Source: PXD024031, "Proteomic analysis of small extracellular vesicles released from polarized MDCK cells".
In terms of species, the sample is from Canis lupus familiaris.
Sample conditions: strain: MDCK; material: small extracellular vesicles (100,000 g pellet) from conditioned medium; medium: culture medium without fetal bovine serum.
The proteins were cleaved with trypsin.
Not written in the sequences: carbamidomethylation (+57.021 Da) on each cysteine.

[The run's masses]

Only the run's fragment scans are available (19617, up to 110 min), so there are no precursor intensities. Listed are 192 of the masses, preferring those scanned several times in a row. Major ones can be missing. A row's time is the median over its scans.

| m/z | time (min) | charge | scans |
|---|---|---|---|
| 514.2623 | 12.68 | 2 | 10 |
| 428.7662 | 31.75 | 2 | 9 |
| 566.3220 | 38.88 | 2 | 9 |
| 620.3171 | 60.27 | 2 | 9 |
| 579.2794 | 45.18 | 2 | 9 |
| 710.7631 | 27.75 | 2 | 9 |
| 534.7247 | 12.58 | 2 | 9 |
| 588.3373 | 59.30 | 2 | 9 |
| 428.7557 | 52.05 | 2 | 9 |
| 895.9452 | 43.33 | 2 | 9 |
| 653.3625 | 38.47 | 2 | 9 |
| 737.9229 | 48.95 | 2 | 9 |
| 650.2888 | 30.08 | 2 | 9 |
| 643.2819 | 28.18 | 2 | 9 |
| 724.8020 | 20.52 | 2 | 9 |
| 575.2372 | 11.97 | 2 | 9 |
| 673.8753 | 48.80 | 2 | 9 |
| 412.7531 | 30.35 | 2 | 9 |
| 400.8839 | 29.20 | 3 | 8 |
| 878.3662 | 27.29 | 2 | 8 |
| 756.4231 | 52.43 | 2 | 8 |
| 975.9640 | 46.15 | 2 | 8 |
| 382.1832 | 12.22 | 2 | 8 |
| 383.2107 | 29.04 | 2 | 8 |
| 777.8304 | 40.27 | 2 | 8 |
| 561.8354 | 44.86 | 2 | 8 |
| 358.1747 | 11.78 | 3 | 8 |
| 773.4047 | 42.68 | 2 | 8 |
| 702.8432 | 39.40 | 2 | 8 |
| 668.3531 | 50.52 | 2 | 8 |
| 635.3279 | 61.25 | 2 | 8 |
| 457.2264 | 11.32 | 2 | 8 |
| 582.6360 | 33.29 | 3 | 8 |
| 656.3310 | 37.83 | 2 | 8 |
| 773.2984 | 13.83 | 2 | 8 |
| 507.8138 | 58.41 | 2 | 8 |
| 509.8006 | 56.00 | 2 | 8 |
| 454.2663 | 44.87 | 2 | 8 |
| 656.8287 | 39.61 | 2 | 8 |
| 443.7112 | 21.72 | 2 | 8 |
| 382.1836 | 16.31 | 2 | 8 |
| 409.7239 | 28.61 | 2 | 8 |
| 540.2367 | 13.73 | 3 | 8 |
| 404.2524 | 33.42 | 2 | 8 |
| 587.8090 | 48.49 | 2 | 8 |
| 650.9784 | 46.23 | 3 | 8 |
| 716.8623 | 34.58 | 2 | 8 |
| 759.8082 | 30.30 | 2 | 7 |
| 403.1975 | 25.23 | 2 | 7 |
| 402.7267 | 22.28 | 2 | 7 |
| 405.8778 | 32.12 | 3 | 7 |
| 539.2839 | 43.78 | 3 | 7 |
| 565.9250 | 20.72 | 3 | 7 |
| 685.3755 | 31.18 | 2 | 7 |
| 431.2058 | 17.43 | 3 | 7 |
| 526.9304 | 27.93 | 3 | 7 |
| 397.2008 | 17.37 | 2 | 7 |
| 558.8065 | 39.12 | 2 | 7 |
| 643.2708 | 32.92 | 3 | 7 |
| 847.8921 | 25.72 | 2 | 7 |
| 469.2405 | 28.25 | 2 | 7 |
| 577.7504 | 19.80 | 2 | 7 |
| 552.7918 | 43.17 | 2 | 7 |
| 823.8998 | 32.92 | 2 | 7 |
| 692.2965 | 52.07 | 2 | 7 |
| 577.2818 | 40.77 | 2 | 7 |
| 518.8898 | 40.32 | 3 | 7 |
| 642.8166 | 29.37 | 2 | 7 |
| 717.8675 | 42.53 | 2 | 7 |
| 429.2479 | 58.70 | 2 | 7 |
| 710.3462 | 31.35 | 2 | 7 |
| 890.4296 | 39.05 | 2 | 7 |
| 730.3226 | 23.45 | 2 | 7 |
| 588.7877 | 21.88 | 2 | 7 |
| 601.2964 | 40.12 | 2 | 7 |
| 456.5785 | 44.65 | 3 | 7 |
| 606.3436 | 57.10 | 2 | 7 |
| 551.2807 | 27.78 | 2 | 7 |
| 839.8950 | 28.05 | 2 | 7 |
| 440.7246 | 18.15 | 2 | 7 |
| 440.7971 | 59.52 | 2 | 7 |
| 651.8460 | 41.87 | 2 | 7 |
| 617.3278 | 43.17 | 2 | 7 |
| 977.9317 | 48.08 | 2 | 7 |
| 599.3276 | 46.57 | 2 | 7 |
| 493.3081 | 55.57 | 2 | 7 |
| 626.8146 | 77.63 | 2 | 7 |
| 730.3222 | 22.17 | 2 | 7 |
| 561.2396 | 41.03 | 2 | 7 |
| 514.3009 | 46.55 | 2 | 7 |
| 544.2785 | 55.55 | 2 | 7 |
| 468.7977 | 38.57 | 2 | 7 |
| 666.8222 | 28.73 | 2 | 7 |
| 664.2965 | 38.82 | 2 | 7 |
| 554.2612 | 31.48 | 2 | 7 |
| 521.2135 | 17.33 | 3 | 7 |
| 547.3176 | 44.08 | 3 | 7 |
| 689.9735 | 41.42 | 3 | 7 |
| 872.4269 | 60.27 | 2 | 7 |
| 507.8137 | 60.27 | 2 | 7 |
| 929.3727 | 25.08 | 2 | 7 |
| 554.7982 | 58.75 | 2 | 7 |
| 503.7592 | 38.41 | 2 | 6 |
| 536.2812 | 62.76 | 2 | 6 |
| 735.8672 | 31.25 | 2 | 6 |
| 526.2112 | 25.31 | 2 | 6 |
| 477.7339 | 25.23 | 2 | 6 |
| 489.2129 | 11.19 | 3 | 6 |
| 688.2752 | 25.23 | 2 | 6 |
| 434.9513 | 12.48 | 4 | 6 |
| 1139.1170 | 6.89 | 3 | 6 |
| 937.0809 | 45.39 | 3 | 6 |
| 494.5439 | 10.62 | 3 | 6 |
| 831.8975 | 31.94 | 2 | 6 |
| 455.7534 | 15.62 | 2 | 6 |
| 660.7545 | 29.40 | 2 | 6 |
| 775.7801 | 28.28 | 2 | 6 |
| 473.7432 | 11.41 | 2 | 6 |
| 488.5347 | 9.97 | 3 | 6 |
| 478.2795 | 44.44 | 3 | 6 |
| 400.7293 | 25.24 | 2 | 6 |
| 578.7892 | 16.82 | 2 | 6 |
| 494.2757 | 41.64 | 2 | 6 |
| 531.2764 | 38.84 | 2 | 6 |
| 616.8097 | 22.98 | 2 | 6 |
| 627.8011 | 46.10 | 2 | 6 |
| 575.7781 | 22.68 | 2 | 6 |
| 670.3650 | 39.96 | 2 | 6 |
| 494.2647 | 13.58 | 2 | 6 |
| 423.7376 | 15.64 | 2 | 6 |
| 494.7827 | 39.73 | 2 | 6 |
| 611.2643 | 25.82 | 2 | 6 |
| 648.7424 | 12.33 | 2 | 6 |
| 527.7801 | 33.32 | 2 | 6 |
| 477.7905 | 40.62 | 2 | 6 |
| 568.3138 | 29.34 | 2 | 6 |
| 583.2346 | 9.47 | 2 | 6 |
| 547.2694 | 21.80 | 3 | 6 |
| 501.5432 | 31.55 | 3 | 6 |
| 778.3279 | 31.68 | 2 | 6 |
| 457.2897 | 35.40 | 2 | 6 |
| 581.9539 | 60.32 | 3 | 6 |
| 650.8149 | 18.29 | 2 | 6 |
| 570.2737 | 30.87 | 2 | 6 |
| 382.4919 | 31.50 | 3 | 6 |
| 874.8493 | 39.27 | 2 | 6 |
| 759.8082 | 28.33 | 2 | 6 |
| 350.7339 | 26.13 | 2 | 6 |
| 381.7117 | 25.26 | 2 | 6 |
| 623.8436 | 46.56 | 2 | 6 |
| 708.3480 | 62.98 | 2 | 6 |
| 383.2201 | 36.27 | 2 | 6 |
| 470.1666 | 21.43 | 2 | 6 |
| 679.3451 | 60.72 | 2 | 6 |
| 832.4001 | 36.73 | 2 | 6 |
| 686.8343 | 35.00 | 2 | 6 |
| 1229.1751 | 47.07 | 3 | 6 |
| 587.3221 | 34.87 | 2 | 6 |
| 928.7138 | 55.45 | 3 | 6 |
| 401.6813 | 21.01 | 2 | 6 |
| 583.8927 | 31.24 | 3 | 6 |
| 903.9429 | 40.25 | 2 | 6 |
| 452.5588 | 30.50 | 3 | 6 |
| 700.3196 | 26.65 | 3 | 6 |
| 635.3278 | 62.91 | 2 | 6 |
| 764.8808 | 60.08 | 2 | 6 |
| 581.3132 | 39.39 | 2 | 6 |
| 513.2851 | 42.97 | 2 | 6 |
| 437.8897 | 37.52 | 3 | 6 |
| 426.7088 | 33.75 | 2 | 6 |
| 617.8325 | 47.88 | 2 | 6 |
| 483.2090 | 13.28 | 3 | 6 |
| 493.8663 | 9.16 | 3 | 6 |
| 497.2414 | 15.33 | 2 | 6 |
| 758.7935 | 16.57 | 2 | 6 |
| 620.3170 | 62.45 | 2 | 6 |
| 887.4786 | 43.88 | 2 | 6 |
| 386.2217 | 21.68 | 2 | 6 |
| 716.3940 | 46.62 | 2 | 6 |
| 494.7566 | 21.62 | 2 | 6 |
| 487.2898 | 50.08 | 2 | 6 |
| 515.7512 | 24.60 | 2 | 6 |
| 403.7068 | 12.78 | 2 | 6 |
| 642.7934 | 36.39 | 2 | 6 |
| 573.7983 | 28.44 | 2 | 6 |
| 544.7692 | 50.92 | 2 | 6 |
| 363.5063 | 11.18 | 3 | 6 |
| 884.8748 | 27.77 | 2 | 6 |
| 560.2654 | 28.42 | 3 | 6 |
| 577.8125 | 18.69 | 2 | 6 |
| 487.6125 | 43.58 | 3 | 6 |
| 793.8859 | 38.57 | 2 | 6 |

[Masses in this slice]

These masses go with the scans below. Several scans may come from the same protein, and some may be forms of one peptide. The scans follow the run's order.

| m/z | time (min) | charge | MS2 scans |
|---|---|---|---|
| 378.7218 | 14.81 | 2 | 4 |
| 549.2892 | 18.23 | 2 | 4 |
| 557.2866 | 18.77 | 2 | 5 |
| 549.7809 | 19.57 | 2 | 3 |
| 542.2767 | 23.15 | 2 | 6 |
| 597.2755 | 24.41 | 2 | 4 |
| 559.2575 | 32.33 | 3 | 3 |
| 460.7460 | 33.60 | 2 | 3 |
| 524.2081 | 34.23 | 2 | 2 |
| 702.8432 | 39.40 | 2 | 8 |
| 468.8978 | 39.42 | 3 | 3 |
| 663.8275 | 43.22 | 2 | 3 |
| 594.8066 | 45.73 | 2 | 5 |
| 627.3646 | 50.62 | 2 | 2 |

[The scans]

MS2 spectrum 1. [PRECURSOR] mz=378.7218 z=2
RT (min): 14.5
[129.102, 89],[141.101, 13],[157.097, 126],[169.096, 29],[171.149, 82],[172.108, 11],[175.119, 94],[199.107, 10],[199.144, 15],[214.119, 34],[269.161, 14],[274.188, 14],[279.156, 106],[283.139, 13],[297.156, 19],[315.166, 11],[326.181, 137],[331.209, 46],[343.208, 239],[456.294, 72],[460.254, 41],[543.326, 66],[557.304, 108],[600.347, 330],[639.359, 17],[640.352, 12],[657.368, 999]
Best match: VGGSLPAR
ID confidence: 0.99
Not ruled out: n/a
From: Basement membrane-specific heparan sulfate proteoglycan core protein (HSPG2, A0A8C0M575)
Ion assignments:
129.102  a2
141.101  internal PA-CO
157.097  b2
169.096  internal PA
175.119  y1
214.119  b3
283.139  b4-H2O
315.166  internal GGSL
326.181  y3-NH3
343.208  y3
456.294  y4
543.326  y5
600.347  y6
639.359  y7-H2O
657.368  y7

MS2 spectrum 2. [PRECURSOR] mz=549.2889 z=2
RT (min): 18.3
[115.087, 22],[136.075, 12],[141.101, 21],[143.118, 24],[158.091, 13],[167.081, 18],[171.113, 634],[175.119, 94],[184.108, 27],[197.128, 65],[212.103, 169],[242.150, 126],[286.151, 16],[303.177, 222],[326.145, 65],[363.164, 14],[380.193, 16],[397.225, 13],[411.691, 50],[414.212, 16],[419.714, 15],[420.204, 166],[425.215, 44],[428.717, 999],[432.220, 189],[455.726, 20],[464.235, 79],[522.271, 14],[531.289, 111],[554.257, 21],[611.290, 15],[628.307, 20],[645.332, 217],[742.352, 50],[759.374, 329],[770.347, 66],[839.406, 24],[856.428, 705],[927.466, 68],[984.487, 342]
Best match: IGAPNNVEQR
ID confidence: 0.99
Not ruled out: n/a
From: Basement membrane-specific heparan sulfate proteoglycan core protein (HSPG2, A0A8C0M575)
Ion assignments:
143.118  a2
158.091  y1-NH3
171.113  b2
175.119  y1
184.108  internal PN-CO
212.103  internal PN
242.150  b3
286.151  y2-NH3
303.177  y2
326.145  internal PNN
380.193  y6++
414.212  y3-H2O
419.714  y7-H2O++
420.204  y7-NH3++
425.215  internal PNNV
428.717  y7++
432.220  y3
455.726  y8-NH3++
464.235  y8++
531.289  y4
554.257  internal PNNVE
628.307  y5-NH3
645.332  y5
742.352  y6-NH3
759.374  y6
839.406  y7-NH3
856.428  y7
927.466  y8
984.487  y9

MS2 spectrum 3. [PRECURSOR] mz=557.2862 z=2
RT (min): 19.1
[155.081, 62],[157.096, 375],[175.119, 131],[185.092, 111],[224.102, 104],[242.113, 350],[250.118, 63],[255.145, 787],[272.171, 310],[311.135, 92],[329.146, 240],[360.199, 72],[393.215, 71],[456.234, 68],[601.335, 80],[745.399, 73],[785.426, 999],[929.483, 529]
Best match: SPGSPTNLANR
ID confidence: 0.99
Not ruled out: n/a
From: Basement membrane-specific heparan sulfate proteoglycan core protein (HSPG2, A0A8C0M575)
Ion assignments:
155.081  internal PG
157.096  a2
175.119  y1
185.092  b2
224.102  b3-H2O
242.113  b3
311.135  b4-H2O
329.146  b4
360.199  y3
393.215  y7++
456.234  y9-H2O++
785.426  y7
929.483  y9

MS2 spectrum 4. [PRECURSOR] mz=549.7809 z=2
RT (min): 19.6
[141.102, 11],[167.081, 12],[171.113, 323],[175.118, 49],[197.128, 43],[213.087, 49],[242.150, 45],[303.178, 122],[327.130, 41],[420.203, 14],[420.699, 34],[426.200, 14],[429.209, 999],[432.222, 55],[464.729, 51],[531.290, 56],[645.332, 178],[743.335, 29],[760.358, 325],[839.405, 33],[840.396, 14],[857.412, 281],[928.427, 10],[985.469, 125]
Relative to scan 2, this peptide measures about 0.98 Da heavier. Recurring here: that scan's b2, b3, y1, y2, y3, y4 and y5. Shifted by that mass, divided by the ion's charge: that scan's y6 to 760.358, y7 to 857.412, y7++ to 429.209, y8++ to 464.729, y9 to 985.469.
Best match: IGAPN[+0.9840]NVEQR
ID confidence: 0.95
Not ruled out: n/a
From: Basement membrane-specific heparan sulfate proteoglycan core protein (HSPG2, A0A8C0M575)
Ion assignments:
171.113  b2
175.118  y1
213.087  internal PN[+0.9840]
242.150  b3
303.178  y2
327.130  internal PN[+0.9840]N
420.203  y7-H2O++
420.699  y7-NH3++
426.200  internal PN[+0.9840]NV
429.209  y7++
432.222  y3
464.729  y8++
531.290  y4
645.332  y5
743.335  y6-NH3
760.358  y6
839.405  y7-H2O
857.412  y7
985.469  y9

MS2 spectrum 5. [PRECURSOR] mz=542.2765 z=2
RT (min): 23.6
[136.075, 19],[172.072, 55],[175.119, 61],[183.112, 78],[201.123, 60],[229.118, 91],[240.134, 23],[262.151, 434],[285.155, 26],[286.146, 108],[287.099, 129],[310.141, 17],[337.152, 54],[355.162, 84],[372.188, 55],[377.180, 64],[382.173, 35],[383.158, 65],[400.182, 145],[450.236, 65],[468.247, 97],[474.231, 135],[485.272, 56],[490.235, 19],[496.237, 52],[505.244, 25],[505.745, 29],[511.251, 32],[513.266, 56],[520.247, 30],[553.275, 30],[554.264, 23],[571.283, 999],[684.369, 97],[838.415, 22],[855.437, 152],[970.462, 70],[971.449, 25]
Best match: LDGNLPPDSR
ID confidence: 0.99
Not ruled out: n/a
From: Basement membrane-specific heparan sulfate proteoglycan core protein (HSPG2, A0A8C0M575)
Ion assignments:
172.072  internal GN
175.119  y1
201.123  a2
229.118  b2
262.151  y2
285.155  internal GNL
286.146  y5++
287.099  internal DGN
310.141  internal PPD
372.188  a4
377.180  y3
382.173  b4-H2O
383.158  b4-NH3
400.182  b4
474.231  y4
485.272  a5
496.237  b5-NH3
513.266  b5
553.275  y5-H2O
554.264  y5-NH3
571.283  y5
684.369  y6
838.415  y8-NH3
855.437  y8
970.462  y9

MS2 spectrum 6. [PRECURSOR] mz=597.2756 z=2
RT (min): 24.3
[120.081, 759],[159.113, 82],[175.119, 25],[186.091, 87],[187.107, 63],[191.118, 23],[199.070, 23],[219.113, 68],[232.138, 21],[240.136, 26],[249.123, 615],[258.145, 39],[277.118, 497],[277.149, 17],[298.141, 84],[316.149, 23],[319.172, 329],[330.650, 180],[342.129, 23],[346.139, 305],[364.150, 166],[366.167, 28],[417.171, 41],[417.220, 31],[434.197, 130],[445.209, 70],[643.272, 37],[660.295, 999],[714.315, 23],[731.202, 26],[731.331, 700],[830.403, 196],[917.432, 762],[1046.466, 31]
Best match: FESVAPEDSGR
ID confidence: 0.99
Not ruled out: n/a
From: Basement membrane-specific heparan sulfate proteoglycan core protein (HSPG2, A0A8C0M575)
Ion assignments:
120.081  imm F
159.113  internal SV-CO
175.119  y1
187.107  internal SV
232.138  y2
240.136  internal SVA-H2O
249.123  a2
258.145  internal SVA
277.118  b2
298.141  internal APE
316.149  internal ESV
319.172  y3
330.650  y6++
342.129  internal PED
346.139  b3-H2O
364.150  b3
366.167  y7++
417.171  y4-NH3
434.197  y4
445.209  b4-H2O
643.272  y6-NH3
660.295  y6
731.331  y7
830.403  y8
917.432  y9
1046.466  y10

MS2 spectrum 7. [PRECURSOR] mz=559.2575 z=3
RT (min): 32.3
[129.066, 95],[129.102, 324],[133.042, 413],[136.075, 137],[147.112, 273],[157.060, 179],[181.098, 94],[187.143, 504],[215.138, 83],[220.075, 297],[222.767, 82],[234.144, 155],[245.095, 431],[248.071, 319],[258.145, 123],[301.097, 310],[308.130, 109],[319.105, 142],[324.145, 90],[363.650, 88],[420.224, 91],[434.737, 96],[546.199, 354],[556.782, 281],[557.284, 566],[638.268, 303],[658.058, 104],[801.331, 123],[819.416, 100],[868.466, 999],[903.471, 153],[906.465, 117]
Best match: CSATGSPM[+15.9949]PTIHWSK
ID confidence: 0.99
Not ruled out: n/a
From: Basement membrane-specific heparan sulfate proteoglycan core protein (HSPG2, A0A8C0M575)
Ion assignments:
129.102  y1-H2O
133.042  a1
147.112  y1
187.143  internal TI-CO
215.138  internal TI
220.075  a2
234.144  y2
245.095  internal PM[+15.9949]
248.071  b2
301.097  b3-H2O
319.105  b3
324.145  internal HW
420.224  y3
434.737  y7++
546.199  b6-H2O
556.782  y9++
557.284  y4
868.466  y7

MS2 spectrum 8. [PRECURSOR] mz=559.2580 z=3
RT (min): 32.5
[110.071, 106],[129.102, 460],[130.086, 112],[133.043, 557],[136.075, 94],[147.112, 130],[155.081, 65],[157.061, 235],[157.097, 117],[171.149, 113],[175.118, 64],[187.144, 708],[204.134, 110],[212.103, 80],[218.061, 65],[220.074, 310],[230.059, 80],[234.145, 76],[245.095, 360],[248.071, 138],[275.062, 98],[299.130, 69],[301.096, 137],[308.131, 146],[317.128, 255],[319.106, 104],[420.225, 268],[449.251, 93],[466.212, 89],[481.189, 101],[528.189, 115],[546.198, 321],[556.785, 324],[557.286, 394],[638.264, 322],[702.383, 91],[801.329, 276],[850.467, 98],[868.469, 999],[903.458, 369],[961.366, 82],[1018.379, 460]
The same precursor as scan 7 and at about the same time. Shared peaks include that scan's b2, b3, y1, y2, y3, y4, y7 and y9++.
Best match: CSATGSPM[+15.9949]PTIHWSK
ID confidence: 0.99
Not ruled out: n/a
From: Basement membrane-specific heparan sulfate proteoglycan core protein (HSPG2, A0A8C0M575)
Ion assignments:
110.071  imm H
129.102  y1-H2O
130.086  y1-NH3
133.043  a1
147.112  y1
220.074  a2
230.059  b2-H2O
234.145  y2
245.095  internal PM[+15.9949]
248.071  b2
301.096  b3-H2O
319.106  b3
420.225  y3
449.251  internal PTIH
546.198  b6-H2O
556.785  y9++
557.286  y4
850.467  y7-H2O
868.469  y7

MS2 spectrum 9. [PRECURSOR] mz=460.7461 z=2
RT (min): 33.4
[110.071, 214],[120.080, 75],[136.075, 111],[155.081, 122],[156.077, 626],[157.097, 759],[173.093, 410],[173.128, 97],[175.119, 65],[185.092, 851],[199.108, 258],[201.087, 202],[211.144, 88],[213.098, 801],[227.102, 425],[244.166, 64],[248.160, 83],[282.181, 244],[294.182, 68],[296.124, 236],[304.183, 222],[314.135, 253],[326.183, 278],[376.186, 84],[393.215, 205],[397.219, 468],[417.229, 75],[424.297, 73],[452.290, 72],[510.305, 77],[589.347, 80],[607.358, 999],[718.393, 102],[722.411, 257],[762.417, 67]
Best match: SPEPLALGH
ID confidence: 0.99
Not ruled out: n/a
From: Basement membrane-specific heparan sulfate proteoglycan core protein (HSPG2, A0A8C0M575)
Ion assignments:
110.071  imm H
156.077  y1
157.097  a2
185.092  b2
199.108  internal PE-CO
211.144  internal PL
213.098  y2
227.102  internal PE
282.181  internal PLA
296.124  b3-H2O
304.183  y6++
314.135  b3
326.183  y3
397.219  y4
417.229  y8++
452.290  internal PLALG
510.305  y5
607.358  y6
718.393  y7-H2O

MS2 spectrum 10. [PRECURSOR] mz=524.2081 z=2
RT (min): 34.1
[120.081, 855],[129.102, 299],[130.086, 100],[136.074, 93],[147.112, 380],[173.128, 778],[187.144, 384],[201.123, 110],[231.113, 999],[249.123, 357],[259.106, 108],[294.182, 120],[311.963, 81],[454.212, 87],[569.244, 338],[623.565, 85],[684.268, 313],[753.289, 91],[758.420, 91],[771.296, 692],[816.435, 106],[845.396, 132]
Best match: EFSDDCFK
ID confidence: 0.99
Not ruled out: n/a
From: Lysosomal Pro-X carboxypeptidase (A0A8C0YV45)
Ion assignments:
120.081  imm F
129.102  y1-H2O
130.086  y1-NH3
147.112  y1
249.123  a2
259.106  b2-H2O
294.182  y2
454.212  y3
569.244  y4
684.268  y5
753.289  y6-H2O
771.296  y6

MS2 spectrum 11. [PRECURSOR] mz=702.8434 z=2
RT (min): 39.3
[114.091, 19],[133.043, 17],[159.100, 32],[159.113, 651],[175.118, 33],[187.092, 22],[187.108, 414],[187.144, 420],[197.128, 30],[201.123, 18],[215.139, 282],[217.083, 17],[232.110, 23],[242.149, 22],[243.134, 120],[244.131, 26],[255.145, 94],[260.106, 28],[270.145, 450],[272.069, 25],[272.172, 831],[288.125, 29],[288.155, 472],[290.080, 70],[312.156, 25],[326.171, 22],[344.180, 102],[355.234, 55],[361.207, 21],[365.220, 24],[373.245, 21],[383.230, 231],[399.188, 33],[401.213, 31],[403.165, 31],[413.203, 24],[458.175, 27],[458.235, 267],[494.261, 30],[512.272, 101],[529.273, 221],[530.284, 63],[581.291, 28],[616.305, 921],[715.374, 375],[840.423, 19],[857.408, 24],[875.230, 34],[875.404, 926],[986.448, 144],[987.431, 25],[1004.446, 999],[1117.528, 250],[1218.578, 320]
Best match: SVTLECVSAGEPR
ID confidence: 0.99
Not ruled out: n/a
From: Basement membrane-specific heparan sulfate proteoglycan core protein (HSPG2, A0A8C0M575)
Ion assignments:
133.043  imm C(cam)
159.113  a2
175.118  y1
187.108  b2
187.144  internal TL-CO
197.128  internal TL-H2O
201.123  internal VT
215.139  internal TL
232.110  internal CV-CO
243.134  internal LE
255.145  y2-NH3
260.106  internal CV
270.145  b3-H2O
272.069  internal EC-H2O
272.172  y2
288.155  b3
290.080  internal EC
326.171  internal TLE-H2O
344.180  internal TLE
383.230  b4-H2O
401.213  y3
403.165  internal LEC
458.235  y4
512.272  b5-H2O
529.273  y5
530.284  b5
616.305  y6
715.374  y7
875.404  y8
1004.446  y9
1117.528  y10
1218.578  y11

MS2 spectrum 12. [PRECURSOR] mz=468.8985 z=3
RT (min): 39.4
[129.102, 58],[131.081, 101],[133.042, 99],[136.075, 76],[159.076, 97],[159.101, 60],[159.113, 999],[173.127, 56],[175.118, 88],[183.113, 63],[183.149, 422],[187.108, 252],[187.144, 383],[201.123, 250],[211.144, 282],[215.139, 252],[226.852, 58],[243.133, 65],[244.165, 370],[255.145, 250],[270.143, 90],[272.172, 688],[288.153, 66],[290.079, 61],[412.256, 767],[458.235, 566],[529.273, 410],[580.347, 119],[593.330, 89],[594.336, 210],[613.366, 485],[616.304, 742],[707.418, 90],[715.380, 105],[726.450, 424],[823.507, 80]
Same neutral mass as scan 11, at another charge and at about the same time. The peaks in common include scan 11's b2, b3, y1, y2, y4, y5, y6 and y7.
Best match: SVTLECVSAGEPR
ID confidence: 0.99
Not ruled out: n/a
From: Basement membrane-specific heparan sulfate proteoglycan core protein (HSPG2, A0A8C0M575)
Ion assignments:
131.081  internal SA-CO
133.042  imm C(cam)
159.076  internal SA
159.113  a2
173.127  internal VT-CO
175.118  y1
183.113  internal VT-H2O
187.108  b2
187.144  internal TL-CO
201.123  internal VT
215.139  internal TL
243.133  internal LE
255.145  y2-NH3
270.143  b3-H2O
272.172  y2
288.153  b3
290.079  internal EC
458.235  y4
529.273  y5
616.304  y6
715.380  y7
Probably mixed in: LPIGQALPK, 2+, precursor 468.80. Ions: b2 211.144, y2 244.165, b6 580.347, y6 613.366, y7 726.450, y8 823.507

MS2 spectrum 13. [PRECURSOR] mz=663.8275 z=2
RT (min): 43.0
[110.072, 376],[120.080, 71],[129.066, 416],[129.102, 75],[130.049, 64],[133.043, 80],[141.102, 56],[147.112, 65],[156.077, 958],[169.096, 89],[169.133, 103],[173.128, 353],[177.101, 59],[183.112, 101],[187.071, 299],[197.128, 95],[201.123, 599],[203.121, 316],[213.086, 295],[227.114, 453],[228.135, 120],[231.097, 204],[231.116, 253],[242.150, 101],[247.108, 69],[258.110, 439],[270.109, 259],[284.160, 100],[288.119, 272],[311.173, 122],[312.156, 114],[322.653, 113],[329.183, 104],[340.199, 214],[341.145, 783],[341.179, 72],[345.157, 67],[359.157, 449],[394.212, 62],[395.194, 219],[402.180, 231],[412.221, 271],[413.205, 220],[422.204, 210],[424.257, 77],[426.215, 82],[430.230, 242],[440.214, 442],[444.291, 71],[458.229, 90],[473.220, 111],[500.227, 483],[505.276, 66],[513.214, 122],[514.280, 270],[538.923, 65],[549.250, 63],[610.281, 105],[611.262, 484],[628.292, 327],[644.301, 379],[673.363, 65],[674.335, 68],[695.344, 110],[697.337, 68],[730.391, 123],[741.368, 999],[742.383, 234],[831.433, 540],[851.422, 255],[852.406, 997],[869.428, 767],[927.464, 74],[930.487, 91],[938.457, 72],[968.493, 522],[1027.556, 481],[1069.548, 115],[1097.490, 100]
Best match: AGETVQLQCLAH
ID confidence: 0.99
Not ruled out: n/a
From: Basement membrane-specific heparan sulfate proteoglycan core protein (HSPG2, A0A8C0M575)
Ion assignments:
110.072  imm H
129.066  b2
133.043  imm C(cam)
156.077  y1
173.128  internal TV-CO
183.112  internal TV-H2O
187.071  internal GE
201.123  internal TV
213.086  internal ET-H2O
227.114  y2
228.135  internal VQ
231.097  internal ET
242.150  internal QL
258.110  b3
270.109  internal GET-H2O
288.119  internal GET
311.173  internal TVQ-H2O
329.183  internal TVQ
340.199  y3
341.145  b4-H2O
345.157  internal CLA
359.157  b4
402.180  internal LQC
430.230  a5
440.214  b5-H2O
458.229  b5
473.220  internal QCLA
500.227  y4
611.262  y5-NH3
628.292  y5
741.368  y6
852.406  y7-NH3
869.428  y7
968.493  y8
1069.548  y9

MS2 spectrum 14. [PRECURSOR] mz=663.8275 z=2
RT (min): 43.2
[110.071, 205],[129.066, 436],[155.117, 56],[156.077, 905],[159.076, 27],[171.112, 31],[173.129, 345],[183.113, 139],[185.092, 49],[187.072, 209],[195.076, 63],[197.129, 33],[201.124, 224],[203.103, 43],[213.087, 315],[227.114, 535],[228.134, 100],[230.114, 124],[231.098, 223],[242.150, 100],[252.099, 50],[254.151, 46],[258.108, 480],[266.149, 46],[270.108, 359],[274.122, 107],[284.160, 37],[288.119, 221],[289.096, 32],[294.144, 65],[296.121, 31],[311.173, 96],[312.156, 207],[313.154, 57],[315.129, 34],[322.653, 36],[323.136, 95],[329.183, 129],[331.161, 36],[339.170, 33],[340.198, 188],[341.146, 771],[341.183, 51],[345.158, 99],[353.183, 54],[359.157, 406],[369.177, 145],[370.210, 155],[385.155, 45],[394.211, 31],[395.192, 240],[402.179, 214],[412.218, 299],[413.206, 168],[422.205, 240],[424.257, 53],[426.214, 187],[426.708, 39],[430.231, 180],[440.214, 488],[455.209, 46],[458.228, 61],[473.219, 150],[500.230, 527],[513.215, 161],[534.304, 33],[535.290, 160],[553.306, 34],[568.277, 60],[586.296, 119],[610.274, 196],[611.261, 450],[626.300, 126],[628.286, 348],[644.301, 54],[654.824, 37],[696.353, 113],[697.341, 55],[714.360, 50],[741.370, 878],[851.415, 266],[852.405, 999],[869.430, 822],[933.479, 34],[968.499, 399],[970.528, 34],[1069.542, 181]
The same precursor as scan 13 and at about the same time. Shared peaks include that scan's y2, y3, y4, y5, y6, y7, y8 and y9.
Best match: AGETVQLQCLAH
ID confidence: 0.99
Not ruled out: n/a
From: Basement membrane-specific heparan sulfate proteoglycan core protein (HSPG2, A0A8C0M575)
Ion assignments:
110.071  imm H
129.066  b2
156.077  y1
159.076  internal GE-CO
173.129  internal TV-CO
183.113  internal TV-H2O
187.072  internal GE
201.124  internal TV
203.103  internal ET-CO
213.087  internal ET-H2O
227.114  y2
228.134  internal VQ
230.114  a3
231.098  internal ET
242.150  internal QL
258.108  b3
270.108  internal GET-H2O
274.122  internal CL
288.119  internal GET
289.096  internal QC
311.173  internal TVQ-H2O
329.183  internal TVQ
331.161  a4
340.198  y3
341.146  b4-H2O
345.158  internal CLA
359.157  b4
370.210  internal QLQ
402.179  internal LQC
426.708  y7-NH3++
430.231  a5
440.214  b5-H2O
458.228  b5
473.219  internal QCLA
500.230  y4
568.277  b6-H2O
611.261  y5-NH3
628.286  y5
654.824  precursor-H2O++
741.370  y6
852.405  y7-NH3
869.430  y7
968.499  y8
1069.542  y9

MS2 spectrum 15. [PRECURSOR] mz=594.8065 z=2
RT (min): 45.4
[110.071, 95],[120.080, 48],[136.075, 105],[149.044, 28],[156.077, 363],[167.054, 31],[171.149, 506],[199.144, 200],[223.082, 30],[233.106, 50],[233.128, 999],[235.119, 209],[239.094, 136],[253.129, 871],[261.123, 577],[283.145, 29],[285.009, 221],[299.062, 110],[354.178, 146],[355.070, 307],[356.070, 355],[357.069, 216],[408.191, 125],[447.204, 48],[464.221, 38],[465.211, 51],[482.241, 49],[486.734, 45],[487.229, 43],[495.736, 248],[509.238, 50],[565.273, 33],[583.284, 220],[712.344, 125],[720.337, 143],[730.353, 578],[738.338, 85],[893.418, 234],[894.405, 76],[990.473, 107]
Best match: VVPYFTQTPH
ID confidence: 0.99
Not ruled out: n/a
From: Basement membrane-specific heparan sulfate proteoglycan core protein (HSPG2, A0A8C0M575)
Ion assignments:
110.071  imm H
120.080  imm F
136.075  imm Y
156.077  y1
171.149  a2
199.144  b2
233.128  internal PY-CO
235.119  y2-H2O
253.129  y2
261.123  internal PY
354.178  y3
408.191  internal PYF
465.211  y4-NH3
482.241  y4
486.734  y8-H2O++
487.229  y8-NH3++
495.736  y8++
509.238  internal PYFT
565.273  y5-H2O
583.284  y5
712.344  y6-H2O
730.353  y6
893.418  y7
990.473  y8

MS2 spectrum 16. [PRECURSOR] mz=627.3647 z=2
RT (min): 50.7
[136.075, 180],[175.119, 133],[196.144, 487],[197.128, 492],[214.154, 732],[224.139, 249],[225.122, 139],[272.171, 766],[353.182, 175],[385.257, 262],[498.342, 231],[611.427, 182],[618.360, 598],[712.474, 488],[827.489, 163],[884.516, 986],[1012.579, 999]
Best match: QLQGDTLIIPR
ID confidence: 0.99
Not ruled out: n/a
From: Basement membrane-specific heparan sulfate proteoglycan core protein (HSPG2, A0A8C0M575)
Ion assignments:
175.119  y1
214.154  a2
224.139  b2-H2O
225.122  b2-NH3
272.171  y2
353.182  b3-NH3
385.257  y3
498.342  y4
611.427  y5
618.360  precursor-H2O++
712.474  y6
827.489  y7
884.516  y8
1012.579  y9

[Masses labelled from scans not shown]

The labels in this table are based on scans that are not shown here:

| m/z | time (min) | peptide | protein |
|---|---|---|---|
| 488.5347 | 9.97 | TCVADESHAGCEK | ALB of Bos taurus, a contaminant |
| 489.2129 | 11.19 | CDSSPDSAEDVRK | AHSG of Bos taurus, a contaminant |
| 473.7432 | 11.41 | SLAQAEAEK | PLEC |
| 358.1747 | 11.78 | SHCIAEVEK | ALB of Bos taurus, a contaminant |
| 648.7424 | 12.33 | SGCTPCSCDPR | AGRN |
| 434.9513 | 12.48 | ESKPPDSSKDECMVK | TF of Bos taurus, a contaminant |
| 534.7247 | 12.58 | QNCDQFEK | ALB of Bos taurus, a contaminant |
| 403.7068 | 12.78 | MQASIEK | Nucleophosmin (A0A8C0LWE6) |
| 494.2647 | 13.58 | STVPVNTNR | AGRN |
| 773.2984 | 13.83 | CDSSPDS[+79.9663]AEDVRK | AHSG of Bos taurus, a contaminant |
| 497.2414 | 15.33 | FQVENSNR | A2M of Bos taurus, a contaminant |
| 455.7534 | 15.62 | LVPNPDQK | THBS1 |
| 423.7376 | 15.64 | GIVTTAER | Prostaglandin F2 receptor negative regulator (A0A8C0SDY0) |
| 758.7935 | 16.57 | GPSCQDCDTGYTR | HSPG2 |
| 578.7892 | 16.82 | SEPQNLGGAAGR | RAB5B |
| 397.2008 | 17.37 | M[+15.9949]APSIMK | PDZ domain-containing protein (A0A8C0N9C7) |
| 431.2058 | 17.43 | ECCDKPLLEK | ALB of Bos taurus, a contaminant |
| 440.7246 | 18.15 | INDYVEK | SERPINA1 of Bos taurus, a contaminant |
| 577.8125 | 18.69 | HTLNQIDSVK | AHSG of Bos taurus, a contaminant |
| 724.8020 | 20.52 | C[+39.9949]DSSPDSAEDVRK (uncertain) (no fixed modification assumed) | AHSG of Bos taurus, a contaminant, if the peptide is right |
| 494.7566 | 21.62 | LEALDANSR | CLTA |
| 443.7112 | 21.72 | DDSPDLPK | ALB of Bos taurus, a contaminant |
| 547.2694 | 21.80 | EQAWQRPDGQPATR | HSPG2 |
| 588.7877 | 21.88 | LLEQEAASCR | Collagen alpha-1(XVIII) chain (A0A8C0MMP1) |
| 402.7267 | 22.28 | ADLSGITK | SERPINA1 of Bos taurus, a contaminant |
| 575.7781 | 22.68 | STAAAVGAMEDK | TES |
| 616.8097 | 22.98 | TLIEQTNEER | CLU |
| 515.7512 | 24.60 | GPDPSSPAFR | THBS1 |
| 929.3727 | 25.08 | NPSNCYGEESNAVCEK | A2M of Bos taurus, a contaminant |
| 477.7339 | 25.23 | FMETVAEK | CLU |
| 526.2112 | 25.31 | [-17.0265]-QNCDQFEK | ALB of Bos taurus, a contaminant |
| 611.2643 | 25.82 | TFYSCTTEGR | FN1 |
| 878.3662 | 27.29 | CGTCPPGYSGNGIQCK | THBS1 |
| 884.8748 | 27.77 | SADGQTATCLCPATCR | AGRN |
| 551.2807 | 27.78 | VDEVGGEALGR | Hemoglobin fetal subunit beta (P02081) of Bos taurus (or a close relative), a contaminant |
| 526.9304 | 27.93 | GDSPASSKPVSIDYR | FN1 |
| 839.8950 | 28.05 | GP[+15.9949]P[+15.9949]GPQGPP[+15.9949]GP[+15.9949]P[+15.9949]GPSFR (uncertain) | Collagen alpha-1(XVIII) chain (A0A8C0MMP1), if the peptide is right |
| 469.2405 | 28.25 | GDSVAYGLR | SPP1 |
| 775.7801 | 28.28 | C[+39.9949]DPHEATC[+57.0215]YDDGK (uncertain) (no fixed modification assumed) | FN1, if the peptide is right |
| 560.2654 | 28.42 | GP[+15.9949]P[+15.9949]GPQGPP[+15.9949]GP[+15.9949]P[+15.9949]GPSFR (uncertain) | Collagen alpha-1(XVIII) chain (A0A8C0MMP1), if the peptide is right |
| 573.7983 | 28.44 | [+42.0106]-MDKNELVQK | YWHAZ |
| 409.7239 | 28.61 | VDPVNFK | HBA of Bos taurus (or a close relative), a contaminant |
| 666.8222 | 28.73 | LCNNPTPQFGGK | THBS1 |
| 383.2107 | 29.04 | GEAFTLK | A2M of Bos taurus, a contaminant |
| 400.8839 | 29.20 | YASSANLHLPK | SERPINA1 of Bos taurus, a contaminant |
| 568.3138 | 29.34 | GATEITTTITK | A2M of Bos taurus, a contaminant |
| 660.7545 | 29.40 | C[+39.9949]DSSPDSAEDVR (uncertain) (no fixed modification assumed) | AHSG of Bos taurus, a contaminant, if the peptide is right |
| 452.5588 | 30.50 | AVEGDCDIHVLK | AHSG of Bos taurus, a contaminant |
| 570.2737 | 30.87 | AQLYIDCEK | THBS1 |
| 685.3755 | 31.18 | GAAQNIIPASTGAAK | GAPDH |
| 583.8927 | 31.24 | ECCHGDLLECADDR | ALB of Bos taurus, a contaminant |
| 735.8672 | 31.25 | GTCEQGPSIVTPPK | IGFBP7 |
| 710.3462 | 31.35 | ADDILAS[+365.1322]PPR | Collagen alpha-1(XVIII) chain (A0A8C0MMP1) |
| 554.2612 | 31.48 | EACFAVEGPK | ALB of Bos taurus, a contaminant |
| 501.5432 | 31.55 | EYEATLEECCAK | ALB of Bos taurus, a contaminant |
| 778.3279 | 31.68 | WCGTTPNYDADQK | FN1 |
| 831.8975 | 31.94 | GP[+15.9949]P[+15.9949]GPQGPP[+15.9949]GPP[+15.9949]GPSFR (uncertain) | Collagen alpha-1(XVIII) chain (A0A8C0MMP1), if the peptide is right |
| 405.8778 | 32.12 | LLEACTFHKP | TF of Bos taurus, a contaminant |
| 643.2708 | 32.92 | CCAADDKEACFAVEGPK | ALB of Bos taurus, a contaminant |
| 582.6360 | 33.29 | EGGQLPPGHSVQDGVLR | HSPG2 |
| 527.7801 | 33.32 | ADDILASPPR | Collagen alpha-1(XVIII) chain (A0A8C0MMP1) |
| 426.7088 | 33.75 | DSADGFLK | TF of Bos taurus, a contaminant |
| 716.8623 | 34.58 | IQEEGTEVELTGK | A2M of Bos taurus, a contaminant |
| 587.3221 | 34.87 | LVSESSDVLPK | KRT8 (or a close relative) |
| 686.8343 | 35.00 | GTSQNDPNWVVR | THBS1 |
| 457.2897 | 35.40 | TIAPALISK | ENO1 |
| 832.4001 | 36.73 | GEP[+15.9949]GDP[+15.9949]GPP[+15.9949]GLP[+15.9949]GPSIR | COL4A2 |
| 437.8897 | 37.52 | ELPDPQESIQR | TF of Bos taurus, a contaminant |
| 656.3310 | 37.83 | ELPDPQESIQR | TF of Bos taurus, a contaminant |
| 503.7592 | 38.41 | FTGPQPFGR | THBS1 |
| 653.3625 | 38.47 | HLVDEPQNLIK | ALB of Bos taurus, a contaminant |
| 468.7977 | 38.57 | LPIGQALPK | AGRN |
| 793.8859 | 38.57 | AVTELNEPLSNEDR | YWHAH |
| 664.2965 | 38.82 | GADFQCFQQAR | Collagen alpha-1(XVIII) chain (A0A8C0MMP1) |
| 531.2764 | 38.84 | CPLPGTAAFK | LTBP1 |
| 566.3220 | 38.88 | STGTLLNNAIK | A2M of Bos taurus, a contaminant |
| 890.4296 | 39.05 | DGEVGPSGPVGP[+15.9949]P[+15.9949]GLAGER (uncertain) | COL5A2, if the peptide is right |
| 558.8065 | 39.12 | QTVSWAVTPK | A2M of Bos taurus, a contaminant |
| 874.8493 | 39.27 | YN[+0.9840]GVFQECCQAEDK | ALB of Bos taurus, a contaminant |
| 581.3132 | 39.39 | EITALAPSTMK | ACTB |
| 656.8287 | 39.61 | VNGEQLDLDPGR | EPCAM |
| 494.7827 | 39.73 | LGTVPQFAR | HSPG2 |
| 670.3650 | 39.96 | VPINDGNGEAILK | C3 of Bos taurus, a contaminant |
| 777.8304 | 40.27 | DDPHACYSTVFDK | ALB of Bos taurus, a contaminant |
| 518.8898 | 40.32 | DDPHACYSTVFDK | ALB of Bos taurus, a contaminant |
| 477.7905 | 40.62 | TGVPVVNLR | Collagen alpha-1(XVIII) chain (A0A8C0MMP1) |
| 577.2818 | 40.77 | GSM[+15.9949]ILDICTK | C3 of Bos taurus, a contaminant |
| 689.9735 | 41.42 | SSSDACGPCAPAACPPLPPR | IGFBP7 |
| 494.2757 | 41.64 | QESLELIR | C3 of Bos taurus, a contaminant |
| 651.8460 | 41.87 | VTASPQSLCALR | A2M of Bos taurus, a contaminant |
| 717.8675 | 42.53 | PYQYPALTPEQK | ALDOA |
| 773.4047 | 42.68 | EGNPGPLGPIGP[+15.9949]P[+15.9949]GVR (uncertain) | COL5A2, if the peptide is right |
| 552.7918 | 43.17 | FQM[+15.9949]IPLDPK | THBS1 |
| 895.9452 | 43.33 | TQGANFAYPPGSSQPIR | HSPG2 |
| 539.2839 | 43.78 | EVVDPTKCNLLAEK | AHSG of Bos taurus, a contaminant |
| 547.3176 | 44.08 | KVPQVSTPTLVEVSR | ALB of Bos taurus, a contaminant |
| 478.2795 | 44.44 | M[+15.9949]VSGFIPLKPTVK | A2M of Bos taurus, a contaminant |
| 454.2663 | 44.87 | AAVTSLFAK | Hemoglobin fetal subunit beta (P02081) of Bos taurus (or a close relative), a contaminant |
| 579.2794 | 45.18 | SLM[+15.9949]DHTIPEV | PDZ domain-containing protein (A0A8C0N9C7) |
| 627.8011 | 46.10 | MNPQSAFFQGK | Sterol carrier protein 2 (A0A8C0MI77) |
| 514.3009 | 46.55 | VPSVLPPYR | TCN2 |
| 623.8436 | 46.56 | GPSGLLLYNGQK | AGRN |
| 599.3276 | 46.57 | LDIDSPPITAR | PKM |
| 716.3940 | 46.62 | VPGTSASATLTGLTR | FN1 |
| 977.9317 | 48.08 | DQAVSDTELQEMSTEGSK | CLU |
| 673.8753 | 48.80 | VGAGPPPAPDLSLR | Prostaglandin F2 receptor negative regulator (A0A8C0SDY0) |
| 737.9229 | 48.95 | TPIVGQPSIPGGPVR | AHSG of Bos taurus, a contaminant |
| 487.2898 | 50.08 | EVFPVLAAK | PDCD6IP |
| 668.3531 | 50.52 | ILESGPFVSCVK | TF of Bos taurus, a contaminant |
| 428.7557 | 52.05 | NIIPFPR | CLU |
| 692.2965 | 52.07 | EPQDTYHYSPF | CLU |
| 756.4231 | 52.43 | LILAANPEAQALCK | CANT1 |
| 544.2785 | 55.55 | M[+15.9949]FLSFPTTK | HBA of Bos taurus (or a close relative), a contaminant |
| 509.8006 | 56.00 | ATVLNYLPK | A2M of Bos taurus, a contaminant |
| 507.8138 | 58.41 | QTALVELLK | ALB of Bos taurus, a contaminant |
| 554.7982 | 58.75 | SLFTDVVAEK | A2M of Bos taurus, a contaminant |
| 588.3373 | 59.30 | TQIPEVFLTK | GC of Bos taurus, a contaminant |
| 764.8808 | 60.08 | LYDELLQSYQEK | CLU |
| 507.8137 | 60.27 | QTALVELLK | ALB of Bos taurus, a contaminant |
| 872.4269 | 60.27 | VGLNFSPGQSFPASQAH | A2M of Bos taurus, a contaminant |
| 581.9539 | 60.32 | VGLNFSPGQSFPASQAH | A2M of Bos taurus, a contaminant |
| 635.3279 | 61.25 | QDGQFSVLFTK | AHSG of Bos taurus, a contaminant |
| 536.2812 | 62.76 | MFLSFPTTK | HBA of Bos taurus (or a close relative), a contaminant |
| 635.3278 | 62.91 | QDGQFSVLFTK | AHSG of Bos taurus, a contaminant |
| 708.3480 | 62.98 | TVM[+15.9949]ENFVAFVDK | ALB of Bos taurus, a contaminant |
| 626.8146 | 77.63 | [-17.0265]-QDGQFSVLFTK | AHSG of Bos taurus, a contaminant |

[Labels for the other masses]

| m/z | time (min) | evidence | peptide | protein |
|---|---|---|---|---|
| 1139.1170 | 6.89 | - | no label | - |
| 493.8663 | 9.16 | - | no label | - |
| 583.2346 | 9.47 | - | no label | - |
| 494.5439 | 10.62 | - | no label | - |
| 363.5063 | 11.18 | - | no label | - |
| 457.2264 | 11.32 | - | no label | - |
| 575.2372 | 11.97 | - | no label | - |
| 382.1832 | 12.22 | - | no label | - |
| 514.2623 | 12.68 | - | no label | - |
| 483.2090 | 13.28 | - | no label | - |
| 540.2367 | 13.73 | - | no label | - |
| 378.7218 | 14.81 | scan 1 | VGGSLPAR | HSPG2 |
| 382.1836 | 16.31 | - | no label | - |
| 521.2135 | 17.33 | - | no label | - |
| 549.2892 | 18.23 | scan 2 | IGAPNNVEQR | HSPG2 |
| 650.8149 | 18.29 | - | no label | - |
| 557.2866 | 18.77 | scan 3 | SPGSPTNLANR | HSPG2 |
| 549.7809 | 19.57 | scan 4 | IGAPN[+0.9840]NVEQR | HSPG2 |
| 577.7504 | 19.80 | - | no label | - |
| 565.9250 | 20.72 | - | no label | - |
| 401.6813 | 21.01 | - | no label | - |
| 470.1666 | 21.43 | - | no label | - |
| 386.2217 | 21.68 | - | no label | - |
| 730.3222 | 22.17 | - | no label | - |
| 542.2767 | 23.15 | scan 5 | LDGNLPPDSR | HSPG2 |
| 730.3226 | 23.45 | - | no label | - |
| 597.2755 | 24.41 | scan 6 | FESVAPEDSGR | HSPG2 |
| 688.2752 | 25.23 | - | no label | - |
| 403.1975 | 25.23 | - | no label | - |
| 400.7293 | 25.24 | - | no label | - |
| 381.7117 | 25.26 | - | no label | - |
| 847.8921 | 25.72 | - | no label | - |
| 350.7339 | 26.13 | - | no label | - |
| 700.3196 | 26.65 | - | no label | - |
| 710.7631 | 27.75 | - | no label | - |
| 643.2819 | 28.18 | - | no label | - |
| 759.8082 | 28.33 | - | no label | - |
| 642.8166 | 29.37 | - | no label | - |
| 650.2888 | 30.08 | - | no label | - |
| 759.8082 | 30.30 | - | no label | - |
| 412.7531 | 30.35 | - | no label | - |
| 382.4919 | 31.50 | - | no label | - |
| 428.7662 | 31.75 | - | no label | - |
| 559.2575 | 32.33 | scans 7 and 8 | CSATGSPM[+15.9949]PTIHWSK | HSPG2 |
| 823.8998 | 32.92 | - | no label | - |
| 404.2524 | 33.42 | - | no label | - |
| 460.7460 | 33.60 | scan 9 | SPEPLALGH | HSPG2 |
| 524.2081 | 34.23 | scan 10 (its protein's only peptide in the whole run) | EFSDDCFK | Lysosomal Pro-X carboxypeptidase (A0A8C0YV45) (rests on one peptide) |
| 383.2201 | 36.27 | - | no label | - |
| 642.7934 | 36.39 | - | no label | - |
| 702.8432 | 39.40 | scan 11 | SVTLECVSAGEPR | HSPG2 |
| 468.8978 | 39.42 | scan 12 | SVTLECVSAGEPR | HSPG2 |
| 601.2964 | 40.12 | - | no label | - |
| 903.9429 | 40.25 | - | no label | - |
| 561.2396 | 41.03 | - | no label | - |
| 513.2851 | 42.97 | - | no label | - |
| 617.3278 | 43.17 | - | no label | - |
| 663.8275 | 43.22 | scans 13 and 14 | AGETVQLQCLAH | HSPG2 |
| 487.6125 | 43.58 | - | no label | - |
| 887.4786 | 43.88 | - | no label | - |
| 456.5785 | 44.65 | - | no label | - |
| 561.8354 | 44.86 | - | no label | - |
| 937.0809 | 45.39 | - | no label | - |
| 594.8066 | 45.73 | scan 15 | VVPYFTQTPH | HSPG2 |
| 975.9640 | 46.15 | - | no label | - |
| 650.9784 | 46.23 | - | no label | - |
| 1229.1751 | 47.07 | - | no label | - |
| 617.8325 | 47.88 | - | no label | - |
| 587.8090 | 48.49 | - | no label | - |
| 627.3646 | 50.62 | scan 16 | QLQGDTLIIPR | HSPG2 |
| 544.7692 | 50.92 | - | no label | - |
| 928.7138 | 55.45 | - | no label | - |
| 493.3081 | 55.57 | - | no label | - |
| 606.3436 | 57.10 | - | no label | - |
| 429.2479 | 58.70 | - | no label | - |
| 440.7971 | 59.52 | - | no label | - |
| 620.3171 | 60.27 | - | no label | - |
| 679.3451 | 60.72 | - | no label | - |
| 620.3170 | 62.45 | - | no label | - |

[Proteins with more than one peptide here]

- Scans 1, 2, 3, 4, 5, 6, 7, 8, 9, 11, 12, 13, 14, 15 and 16: 11 peptides of Basement membrane-specific heparan sulfate proteoglycan core protein (HSPG2, A0A8C0M575). These scans cover residues 3064-3076, 3084-3093, 3167-3181, 3191-3201, 3246-3257, 3269-3276, 3286-3296, 3545-3554, 3596-3605, 3649-3659 and 3944-3952 of its 4392 residues.